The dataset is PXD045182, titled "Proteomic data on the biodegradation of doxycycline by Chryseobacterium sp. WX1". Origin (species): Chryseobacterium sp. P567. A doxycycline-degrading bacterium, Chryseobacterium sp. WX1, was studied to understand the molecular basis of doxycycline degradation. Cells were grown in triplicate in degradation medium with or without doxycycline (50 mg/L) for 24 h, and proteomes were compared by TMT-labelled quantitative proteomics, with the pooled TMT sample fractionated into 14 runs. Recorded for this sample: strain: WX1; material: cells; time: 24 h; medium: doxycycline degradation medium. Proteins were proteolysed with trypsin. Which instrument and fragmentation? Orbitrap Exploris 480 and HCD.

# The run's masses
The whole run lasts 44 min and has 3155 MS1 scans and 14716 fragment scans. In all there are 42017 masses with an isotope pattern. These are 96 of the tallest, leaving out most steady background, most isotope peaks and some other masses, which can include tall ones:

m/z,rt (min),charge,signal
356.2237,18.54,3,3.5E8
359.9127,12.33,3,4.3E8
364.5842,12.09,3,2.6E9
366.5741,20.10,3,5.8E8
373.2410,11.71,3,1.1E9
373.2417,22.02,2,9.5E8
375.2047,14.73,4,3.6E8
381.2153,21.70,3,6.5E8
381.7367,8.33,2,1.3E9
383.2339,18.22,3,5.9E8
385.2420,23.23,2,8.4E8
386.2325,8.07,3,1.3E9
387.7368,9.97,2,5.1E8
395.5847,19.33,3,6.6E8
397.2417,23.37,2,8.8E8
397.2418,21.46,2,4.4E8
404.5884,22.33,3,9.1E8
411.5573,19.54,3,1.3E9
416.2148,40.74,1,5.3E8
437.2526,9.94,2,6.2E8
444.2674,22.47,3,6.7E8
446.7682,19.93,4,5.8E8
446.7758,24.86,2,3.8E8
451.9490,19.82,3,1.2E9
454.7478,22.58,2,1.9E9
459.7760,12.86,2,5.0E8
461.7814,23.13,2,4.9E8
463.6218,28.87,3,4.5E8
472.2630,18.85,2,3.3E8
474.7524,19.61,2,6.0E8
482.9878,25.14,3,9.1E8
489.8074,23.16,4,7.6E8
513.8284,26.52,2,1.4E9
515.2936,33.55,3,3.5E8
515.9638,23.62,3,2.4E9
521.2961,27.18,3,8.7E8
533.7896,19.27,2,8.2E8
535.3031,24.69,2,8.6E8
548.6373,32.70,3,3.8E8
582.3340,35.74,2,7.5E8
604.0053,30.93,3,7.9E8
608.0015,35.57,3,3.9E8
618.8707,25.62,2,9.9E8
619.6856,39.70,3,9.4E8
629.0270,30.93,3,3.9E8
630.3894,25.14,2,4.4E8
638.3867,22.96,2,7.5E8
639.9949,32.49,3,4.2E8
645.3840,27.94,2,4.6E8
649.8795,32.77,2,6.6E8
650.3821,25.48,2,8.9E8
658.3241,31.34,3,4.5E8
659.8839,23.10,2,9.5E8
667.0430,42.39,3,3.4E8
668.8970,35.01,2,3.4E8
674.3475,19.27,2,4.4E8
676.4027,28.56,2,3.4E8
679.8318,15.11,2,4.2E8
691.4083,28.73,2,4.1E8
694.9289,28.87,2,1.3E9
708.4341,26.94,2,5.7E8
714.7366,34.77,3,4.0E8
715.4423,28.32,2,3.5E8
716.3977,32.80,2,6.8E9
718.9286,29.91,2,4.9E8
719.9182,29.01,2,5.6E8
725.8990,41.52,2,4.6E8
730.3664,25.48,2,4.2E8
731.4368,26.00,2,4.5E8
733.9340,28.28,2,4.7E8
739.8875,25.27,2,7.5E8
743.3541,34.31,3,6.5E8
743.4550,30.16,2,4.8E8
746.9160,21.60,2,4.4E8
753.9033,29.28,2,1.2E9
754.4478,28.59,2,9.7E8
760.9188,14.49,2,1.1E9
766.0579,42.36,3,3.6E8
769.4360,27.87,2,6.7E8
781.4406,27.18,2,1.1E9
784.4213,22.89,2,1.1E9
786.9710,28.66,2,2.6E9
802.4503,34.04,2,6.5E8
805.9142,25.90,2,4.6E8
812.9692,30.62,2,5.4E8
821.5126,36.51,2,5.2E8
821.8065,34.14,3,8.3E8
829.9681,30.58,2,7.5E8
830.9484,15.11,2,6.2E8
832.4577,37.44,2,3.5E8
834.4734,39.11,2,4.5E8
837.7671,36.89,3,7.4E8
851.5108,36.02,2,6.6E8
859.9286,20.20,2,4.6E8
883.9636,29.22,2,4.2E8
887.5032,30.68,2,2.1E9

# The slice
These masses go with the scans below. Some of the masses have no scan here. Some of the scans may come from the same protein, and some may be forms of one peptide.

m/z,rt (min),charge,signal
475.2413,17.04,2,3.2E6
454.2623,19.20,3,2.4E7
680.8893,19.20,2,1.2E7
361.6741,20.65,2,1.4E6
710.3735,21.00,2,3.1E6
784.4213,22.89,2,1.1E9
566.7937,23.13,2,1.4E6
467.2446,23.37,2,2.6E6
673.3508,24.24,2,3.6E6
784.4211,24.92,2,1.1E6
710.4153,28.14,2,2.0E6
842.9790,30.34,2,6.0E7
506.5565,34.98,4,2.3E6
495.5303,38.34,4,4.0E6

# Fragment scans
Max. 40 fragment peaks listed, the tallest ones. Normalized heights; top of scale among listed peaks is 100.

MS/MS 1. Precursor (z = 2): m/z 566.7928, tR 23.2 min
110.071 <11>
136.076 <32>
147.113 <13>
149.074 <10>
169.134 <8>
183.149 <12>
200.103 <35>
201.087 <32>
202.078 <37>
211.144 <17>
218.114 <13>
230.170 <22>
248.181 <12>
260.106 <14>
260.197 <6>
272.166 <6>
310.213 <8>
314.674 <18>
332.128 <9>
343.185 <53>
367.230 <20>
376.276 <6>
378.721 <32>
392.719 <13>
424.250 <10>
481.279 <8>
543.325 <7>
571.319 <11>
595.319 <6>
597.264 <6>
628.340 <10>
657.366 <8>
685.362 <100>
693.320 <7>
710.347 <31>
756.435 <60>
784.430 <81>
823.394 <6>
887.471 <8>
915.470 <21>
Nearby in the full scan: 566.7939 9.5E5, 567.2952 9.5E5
ID: (tmt)-HGFGGVMQA
Conf.: confident
Source protein: Large ribosomal subunit protein uL3 (rplC, A0A411DNP4, Chryseobacterium indologenes)
Explained peaks: 218.114 -> y2, 367.230 -> b1, 424.250 -> b2, 571.319 -> b3, 628.340 -> b4, 314.674 -> b4^2+, 685.362 -> b5, 343.185 -> b5^2+, 784.430 -> b6, 392.719 -> b6^2+, 915.470 -> b7, 200.103 -> y2-H2O, 201.087 -> y2-NH3, 332.128 -> y3-NH3, 543.325 -> a3, 657.366 -> a5, 756.435 -> a6, 887.471 -> a7, 260.106 -> internal MQ, 110.071 -> imm(H), 230.170 -> cleaved tag

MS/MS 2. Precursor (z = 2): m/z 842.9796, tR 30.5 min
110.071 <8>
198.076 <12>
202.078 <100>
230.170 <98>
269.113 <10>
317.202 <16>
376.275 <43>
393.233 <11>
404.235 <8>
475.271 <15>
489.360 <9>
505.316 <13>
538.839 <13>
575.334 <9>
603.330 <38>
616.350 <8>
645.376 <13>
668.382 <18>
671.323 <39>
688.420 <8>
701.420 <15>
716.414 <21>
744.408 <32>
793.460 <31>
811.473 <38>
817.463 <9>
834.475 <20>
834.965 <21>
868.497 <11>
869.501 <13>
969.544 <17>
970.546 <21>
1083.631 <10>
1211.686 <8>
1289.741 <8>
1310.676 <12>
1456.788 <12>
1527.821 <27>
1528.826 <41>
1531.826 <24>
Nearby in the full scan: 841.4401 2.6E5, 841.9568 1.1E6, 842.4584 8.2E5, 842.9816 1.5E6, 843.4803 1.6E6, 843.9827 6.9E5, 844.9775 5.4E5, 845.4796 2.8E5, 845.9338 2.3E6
ID: (tmt)-SSAQITSLYEK(tmt)
Conf.: confident
Source protein: tRNA-binding protein (EG352_15410, A0AAD1DWC5, Chryseobacterium indologenes)
Explained peaks: 376.275 -> y1, 505.316 -> y2, 668.382 -> y3, 868.497 -> y5, 969.544 -> y6, 317.202 -> b1, 404.235 -> b2, 475.271 -> b3, 603.330 -> b4, 716.414 -> b5, 817.463 -> b6, 575.334 -> a4, 688.420 -> a5, 230.170 -> cleaved tag

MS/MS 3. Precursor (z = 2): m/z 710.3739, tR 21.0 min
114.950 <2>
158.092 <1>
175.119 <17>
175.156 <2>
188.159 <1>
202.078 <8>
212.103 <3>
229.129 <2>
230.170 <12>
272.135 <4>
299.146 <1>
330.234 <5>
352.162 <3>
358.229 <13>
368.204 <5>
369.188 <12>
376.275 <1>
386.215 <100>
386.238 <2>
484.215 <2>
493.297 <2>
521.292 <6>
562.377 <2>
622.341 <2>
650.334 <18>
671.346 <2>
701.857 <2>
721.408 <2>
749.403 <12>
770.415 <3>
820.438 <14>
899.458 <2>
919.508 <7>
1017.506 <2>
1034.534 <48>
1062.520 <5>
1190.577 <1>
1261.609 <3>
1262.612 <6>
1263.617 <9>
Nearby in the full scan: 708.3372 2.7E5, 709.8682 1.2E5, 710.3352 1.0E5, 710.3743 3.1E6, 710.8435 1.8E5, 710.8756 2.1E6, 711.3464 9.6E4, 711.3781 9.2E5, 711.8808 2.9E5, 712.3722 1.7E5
ID: (tmt)-QYEVAVNPDR
Conf.: confident
Source protein: Acriflavine resistance protein B (AOB46_14785, A0A0N0ZUF6, Chryseobacterium indologenes)
Explained peaks: 175.119 -> y1, 671.346 -> y6, 770.415 -> y7, 899.458 -> y8, 1062.520 -> y9, 358.229 -> b1, 521.292 -> b2, 650.334 -> b3, 749.403 -> b4, 820.438 -> b5, 919.508 -> b6, 158.092 -> y1-NH3, 272.135 -> y2-H2O, 369.188 -> y3-H2O, 484.215 -> y4-NH3, 330.234 -> a1, 493.297 -> a2, 622.341 -> a3, 721.408 -> a4, 701.857 -> p-NH3^2+, 230.170 -> cleaved tag

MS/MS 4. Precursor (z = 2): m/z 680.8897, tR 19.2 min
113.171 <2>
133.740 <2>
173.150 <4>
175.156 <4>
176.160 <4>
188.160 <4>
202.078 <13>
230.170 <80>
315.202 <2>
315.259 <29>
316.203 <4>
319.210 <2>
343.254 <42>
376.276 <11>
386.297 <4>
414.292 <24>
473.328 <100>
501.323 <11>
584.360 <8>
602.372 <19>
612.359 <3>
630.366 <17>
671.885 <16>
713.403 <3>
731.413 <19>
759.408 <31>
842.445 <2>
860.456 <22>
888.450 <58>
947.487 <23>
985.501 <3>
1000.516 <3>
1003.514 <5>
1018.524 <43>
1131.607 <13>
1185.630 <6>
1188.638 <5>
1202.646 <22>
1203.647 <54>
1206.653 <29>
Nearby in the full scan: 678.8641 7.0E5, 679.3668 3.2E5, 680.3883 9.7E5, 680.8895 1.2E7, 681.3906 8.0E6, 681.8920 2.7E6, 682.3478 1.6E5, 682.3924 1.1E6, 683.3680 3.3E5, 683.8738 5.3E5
ID: (tmt)-IASEEEPK(tmt)
Conf.: confident
Source protein: Decarboxylase (AOB46_17755, A0A0N0IUN8, Chryseobacterium indologenes)
Explained peaks: 376.276 -> y1, 473.328 -> y2, 602.372 -> y3, 731.413 -> y4, 860.456 -> y5, 947.487 -> y6, 1018.524 -> y7, 343.254 -> b1, 414.292 -> b2, 501.323 -> b3, 630.366 -> b4, 759.408 -> b5, 888.450 -> b6, 985.501 -> b7, 584.360 -> y3-H2O, 713.403 -> y4-H2O, 842.445 -> y5-H2O, 1000.516 -> y7-H2O, 612.359 -> b4-H2O, 315.259 -> a1, 386.297 -> a2, 671.885 -> p-H2O^2+, 230.170 -> cleaved tag

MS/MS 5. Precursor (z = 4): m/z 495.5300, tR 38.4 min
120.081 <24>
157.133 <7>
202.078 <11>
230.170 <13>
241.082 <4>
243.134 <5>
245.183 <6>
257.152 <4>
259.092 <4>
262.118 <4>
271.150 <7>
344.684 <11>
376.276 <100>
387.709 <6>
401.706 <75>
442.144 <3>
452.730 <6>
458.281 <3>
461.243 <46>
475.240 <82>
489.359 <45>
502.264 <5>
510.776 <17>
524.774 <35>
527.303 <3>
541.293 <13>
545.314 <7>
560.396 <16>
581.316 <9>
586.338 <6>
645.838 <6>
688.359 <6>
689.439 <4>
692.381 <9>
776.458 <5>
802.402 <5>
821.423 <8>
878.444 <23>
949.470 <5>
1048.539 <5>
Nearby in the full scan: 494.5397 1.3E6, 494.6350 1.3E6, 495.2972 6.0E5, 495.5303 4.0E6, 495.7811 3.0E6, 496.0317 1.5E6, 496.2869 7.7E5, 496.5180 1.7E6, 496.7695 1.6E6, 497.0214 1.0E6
ID: (tmt)-SSHFNFVLEEALK(tmt)
Conf.: confident
Source protein: Decarboxylase (AOB46_17755, A0A0N0IUN8, Chryseobacterium indologenes)
Explained peaks: 376.276 -> y1, 489.359 -> y2, 245.183 -> y2^2+, 560.396 -> y3, 689.439 -> y4, 541.293 -> b3, 271.150 -> b3^2+, 688.359 -> b4, 344.684 -> b4^2+, 802.402 -> b5, 401.706 -> b5^2+, 949.470 -> b6, 475.240 -> b6^2+, 1048.539 -> b7, 524.774 -> b7^2+, 581.316 -> b8^2+, 645.838 -> b9^2+, 241.082 -> internal EE-H2O, 243.134 -> internal LE, 259.092 -> internal EE, 262.118 -> internal FN, 120.081 -> imm(F), 230.170 -> cleaved tag

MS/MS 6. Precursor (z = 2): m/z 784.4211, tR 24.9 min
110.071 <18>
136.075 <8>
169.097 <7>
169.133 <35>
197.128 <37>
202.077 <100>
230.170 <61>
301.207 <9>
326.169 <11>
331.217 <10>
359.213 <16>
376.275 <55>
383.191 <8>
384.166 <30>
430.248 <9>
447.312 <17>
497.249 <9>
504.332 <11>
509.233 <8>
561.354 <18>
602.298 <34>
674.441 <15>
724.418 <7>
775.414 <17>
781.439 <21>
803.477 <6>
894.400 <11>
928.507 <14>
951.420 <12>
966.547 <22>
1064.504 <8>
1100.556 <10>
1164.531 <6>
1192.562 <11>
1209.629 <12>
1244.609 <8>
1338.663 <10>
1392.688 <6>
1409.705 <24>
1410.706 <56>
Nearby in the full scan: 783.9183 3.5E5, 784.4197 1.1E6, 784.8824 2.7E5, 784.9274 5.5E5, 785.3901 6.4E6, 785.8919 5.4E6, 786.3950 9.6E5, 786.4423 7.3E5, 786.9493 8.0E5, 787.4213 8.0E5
ID: (tmt)-EAGDYEGLQK(tmt)
Conf.: confident
Source protein: Small ribosomal subunit protein uS14 (rpsN, A0A0N0IVA5, Chryseobacterium indologenes)
Explained peaks: 376.275 -> y1, 504.332 -> y2, 674.441 -> y4, 803.477 -> y5, 966.547 -> y6, 1209.629 -> y9, 359.213 -> b1, 430.248 -> b2, 602.298 -> b4, 894.400 -> b6, 951.420 -> b7, 1064.504 -> b8, 1192.562 -> b9, 331.217 -> a1, 775.414 -> p-H2O^2+, 136.075 -> imm(Y), 230.170 -> cleaved tag

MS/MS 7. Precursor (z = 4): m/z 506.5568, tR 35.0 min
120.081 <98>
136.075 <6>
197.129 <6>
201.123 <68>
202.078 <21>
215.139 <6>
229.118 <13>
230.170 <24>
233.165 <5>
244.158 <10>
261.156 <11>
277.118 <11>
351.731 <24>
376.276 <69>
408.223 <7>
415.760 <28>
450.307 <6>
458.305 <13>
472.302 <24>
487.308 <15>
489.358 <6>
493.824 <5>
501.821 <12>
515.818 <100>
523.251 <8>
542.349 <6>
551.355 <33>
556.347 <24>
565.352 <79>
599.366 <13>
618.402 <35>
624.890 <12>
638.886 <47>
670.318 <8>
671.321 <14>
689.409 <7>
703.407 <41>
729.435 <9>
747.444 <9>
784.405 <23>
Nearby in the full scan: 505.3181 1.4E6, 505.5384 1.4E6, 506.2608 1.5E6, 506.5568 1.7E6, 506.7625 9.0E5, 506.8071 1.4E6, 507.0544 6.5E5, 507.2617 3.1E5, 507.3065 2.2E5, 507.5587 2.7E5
ID: (tmt)-K(tmt)DQISVFEIEK(tmt)
Conf.: confident
Source protein: Biotin--[acetyl-CoA-carboxylase] ligase (EU348_17715, A0A411DRB1, Chryseobacterium indologenes)
Explained peaks: 376.276 -> y1, 618.402 -> y3, 747.444 -> y4, 351.731 -> b2^2+, 415.760 -> b3^2+, 472.302 -> b4^2+, 515.818 -> b5^2+, 565.352 -> b6^2+, 638.886 -> b7^2+, 703.407 -> b8^2+, 487.308 -> y2-H2O, 244.158 -> y2-H2O^2+, 729.435 -> y4-H2O, 556.347 -> b6-H2O^2+, 201.123 -> internal IS, 277.118 -> internal FE, 120.081 -> imm(F), 230.170 -> cleaved tag

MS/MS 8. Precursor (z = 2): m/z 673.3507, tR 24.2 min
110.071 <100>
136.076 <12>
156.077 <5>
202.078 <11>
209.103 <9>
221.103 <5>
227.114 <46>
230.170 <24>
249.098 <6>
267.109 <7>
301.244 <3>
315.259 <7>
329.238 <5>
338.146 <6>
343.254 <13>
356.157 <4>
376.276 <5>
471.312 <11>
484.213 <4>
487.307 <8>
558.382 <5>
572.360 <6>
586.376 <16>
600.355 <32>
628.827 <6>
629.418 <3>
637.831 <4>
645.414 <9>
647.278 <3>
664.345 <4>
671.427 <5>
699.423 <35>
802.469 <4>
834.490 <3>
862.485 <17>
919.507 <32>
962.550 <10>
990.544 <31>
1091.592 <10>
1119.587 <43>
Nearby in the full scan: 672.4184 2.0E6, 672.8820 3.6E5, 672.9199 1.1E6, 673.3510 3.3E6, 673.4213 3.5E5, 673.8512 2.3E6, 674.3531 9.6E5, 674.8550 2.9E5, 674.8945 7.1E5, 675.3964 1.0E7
ID: (tmt)-IQEVYGAEHA
Conf.: confident
Source protein: inorganic diphosphatase (EU348_21660, A0A411DTH3, Chryseobacterium indologenes)
Explained peaks: 227.114 -> y2, 356.157 -> y3, 484.213 -> y5, 647.278 -> y6, 343.254 -> b1, 471.312 -> b2, 600.355 -> b3, 699.423 -> b4, 862.485 -> b5, 919.507 -> b6, 990.544 -> b7, 1119.587 -> b8, 628.827 -> b9^2+, 209.103 -> y2-H2O, 338.146 -> y3-H2O, 315.259 -> a1, 572.360 -> a3, 671.427 -> a4, 834.490 -> a5, 962.550 -> a7, 1091.592 -> a8, 664.345 -> p-H2O^2+, 249.098 -> internal EH-H2O, 267.109 -> internal EH, 110.071 -> imm(H), 136.076 -> imm(Y), 230.170 -> cleaved tag

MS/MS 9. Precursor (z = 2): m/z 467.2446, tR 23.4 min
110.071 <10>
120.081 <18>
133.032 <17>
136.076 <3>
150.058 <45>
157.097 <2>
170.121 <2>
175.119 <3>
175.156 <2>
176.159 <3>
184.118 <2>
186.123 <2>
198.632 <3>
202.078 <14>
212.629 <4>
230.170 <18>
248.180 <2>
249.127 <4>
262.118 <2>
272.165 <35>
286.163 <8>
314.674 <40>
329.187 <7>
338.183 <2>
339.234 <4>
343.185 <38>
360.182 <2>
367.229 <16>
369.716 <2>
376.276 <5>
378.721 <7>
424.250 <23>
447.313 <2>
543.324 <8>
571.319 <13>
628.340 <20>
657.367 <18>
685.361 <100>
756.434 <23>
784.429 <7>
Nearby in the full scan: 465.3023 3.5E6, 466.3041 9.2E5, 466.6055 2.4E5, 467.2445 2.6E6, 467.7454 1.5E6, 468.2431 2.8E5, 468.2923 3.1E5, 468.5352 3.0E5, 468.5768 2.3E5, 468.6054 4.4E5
Against scan 1, the neutral mass is about 199.10 Da lighter. Recurring here: scan 1's b1, b2, b3, b4, b4^2+, b5, b5^2+ and b6.
ID: (tmt)-HGFGGVM
Conf.: confident
Source protein: Large ribosomal subunit protein uL3 (rplC, A0A411DNP4, Chryseobacterium indologenes)
Explained peaks: 150.058 -> y1, 249.127 -> y2, 367.229 -> b1, 424.250 -> b2, 571.319 -> b3, 628.340 -> b4, 314.674 -> b4^2+, 685.361 -> b5, 343.185 -> b5^2+, 784.429 -> b6, 339.234 -> a1, 543.324 -> a3, 657.367 -> a5, 756.434 -> a6, 157.097 -> internal GV, 262.118 -> internal GFG, 110.071 -> imm(H), 120.081 -> imm(F), 230.170 -> cleaved tag

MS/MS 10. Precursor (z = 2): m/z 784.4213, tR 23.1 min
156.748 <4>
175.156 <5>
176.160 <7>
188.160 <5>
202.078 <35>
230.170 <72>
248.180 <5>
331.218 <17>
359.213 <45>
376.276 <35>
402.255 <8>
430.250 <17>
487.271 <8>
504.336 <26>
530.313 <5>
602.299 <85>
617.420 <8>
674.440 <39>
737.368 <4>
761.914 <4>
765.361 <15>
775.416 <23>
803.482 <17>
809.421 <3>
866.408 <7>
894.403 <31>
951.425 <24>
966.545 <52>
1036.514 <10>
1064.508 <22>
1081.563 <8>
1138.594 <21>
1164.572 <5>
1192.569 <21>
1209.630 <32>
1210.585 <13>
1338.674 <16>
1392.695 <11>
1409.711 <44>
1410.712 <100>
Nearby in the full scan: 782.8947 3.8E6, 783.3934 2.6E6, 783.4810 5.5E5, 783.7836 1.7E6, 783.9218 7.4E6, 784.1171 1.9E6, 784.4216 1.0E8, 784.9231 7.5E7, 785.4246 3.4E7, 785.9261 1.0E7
Same precursor as scan 6, but 2 min earlier. The peaks in common include scan 6's b8, b9, y1, y2, y4, y5, y6 and y9.
ID: (tmt)-EAGDYEGLQK(tmt)
Conf.: confident
Source protein: Small ribosomal subunit protein uS14 (rpsN, A0A0N0IVA5, Chryseobacterium indologenes)
Explained peaks: 376.276 -> y1, 504.336 -> y2, 617.420 -> y3, 674.440 -> y4, 803.482 -> y5, 966.545 -> y6, 1081.563 -> y7, 1138.594 -> y8, 1209.630 -> y9, 359.213 -> b1, 430.250 -> b2, 487.271 -> b3, 602.299 -> b4, 765.361 -> b5, 894.403 -> b6, 951.425 -> b7, 1064.508 -> b8, 1192.569 -> b9, 331.218 -> a1, 402.255 -> a2, 737.368 -> a5, 866.408 -> a6, 1036.514 -> a8, 1164.572 -> a9, 775.416 -> p-H2O^2+, 230.170 -> cleaved tag

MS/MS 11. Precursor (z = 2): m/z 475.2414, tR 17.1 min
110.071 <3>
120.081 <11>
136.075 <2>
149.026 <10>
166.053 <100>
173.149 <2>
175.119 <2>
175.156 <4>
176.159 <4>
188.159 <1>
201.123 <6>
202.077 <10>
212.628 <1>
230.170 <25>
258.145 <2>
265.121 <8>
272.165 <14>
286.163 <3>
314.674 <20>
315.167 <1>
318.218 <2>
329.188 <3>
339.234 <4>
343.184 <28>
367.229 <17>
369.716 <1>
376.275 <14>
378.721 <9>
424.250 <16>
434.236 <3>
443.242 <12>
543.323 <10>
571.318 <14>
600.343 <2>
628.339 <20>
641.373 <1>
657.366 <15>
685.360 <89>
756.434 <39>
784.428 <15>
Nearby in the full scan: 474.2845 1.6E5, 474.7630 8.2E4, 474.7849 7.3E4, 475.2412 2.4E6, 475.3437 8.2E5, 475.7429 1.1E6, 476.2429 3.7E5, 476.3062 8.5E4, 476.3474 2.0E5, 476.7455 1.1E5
Against scan 9, this peptide measures about 15.99 Da heavier. Shared peaks include that scan's b1, b2, b3, b4, b4^2+, b5, b5^2+ and b6. Moved by the same mass: that scan's y1 to 166.053, y2 to 265.121.
ID: (tmt)-HGFGGVM(ox)
Conf.: confident
Source protein: Large ribosomal subunit protein uL3 (rplC, A0A411DNP4, Chryseobacterium indologenes)
Explained peaks: 166.053 -> y1, 265.121 -> y2, 367.229 -> b1, 424.250 -> b2, 571.318 -> b3, 628.339 -> b4, 314.674 -> b4^2+, 685.360 -> b5, 343.184 -> b5^2+, 784.428 -> b6, 201.123 -> y2-CH4SO, 258.145 -> y3-CH4SO, 315.167 -> y4-CH4SO, 339.234 -> a1, 543.323 -> a3, 600.343 -> a4, 657.366 -> a5, 756.434 -> a6, 443.242 -> p-CH4SO^2+, 110.071 -> imm(H), 120.081 -> imm(F), 230.170 -> cleaved tag

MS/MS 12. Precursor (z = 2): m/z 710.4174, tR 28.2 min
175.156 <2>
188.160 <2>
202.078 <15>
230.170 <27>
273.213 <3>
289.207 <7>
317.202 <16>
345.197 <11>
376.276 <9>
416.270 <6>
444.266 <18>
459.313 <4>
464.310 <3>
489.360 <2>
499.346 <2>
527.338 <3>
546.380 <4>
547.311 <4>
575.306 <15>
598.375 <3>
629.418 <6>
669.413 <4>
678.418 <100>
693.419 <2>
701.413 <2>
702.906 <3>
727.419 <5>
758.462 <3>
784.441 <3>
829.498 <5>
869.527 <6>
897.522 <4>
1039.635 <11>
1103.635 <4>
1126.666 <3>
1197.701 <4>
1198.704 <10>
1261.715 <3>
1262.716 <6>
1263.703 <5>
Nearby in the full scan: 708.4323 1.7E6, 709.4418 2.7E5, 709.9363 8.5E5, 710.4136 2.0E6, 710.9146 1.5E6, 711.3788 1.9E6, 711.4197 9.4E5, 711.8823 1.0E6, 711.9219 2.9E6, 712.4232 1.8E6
ID: (tmt)-SPLAEGIM(ox)K(tmt)
Conf.: confident
Source protein: protein-tyrosine-phosphatase (EG352_00010, A0AAD0YSU8, Chryseobacterium indologenes)
Explained peaks: 376.276 -> y1, 693.419 -> y4, 1103.635 -> y8, 317.202 -> b1, 527.338 -> b3, 598.375 -> b4, 727.419 -> b5, 784.441 -> b6, 897.522 -> b7, 459.313 -> y2-CH4SO, 629.418 -> y4-CH4SO, 758.462 -> y5-CH4SO, 829.498 -> y6-CH4SO, 1039.635 -> y8-CH4SO, 289.207 -> a1, 499.346 -> a3, 869.527 -> a7, 678.418 -> p-CH4SO^2+, 701.413 -> p-H2O^2+, 230.170 -> cleaved tag

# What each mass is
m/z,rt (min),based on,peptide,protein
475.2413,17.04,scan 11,(tmt)-HGFGGVM(ox),rplC
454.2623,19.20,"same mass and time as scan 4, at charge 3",(tmt)-IASEEEPK(tmt),Decarboxylase (A0A0N0IUN8)
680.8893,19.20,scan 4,(tmt)-IASEEEPK(tmt),Decarboxylase (A0A0N0IUN8)
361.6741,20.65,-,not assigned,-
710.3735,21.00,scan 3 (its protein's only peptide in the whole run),(tmt)-QYEVAVNPDR,Acriflavine resistance protein B (A0A0N0ZUF6) (rests on one peptide)
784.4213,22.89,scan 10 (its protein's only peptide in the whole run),(tmt)-EAGDYEGLQK(tmt),rpsN (rests on one peptide)
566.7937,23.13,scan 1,(tmt)-HGFGGVMQA,rplC
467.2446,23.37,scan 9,(tmt)-HGFGGVM,rplC
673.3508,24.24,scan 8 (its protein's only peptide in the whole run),(tmt)-IQEVYGAEHA,inorganic diphosphatase (A0A411DTH3) (rests on one peptide)
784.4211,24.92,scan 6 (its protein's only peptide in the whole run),(tmt)-EAGDYEGLQK(tmt),rpsN (rests on one peptide)
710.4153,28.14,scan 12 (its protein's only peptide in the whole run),(tmt)-SPLAEGIM(ox)K(tmt),protein-tyrosine-phosphatase (A0AAD0YSU8) (rests on one peptide)
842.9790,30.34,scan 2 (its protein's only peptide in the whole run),(tmt)-SSAQITSLYEK(tmt),tRNA-binding protein (A0AAD1DWC5) (rests on one peptide)
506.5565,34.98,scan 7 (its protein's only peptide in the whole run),(tmt)-K(tmt)DQISVFEIEK(tmt),Biotin--[acetyl-CoA-carboxylase] ligase (A0A411DRB1) (rests on one peptide)
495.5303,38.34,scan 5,(tmt)-SSHFNFVLEEALK(tmt),Decarboxylase (A0A0N0IUN8)

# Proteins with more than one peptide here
- Scans 1, 9 and 11: 2 peptides of Large ribosomal subunit protein uL3 (rplC, A0A411DNP4, Chryseobacterium indologenes). These scans cover residues 125-133 of its 208 residues.
- Scans 4 and 5: 2 peptides of Decarboxylase (AOB46_17755, A0A0N0IUN8, Chryseobacterium indologenes). These scans cover residues 85-97 and 180-187 of its 464 residues.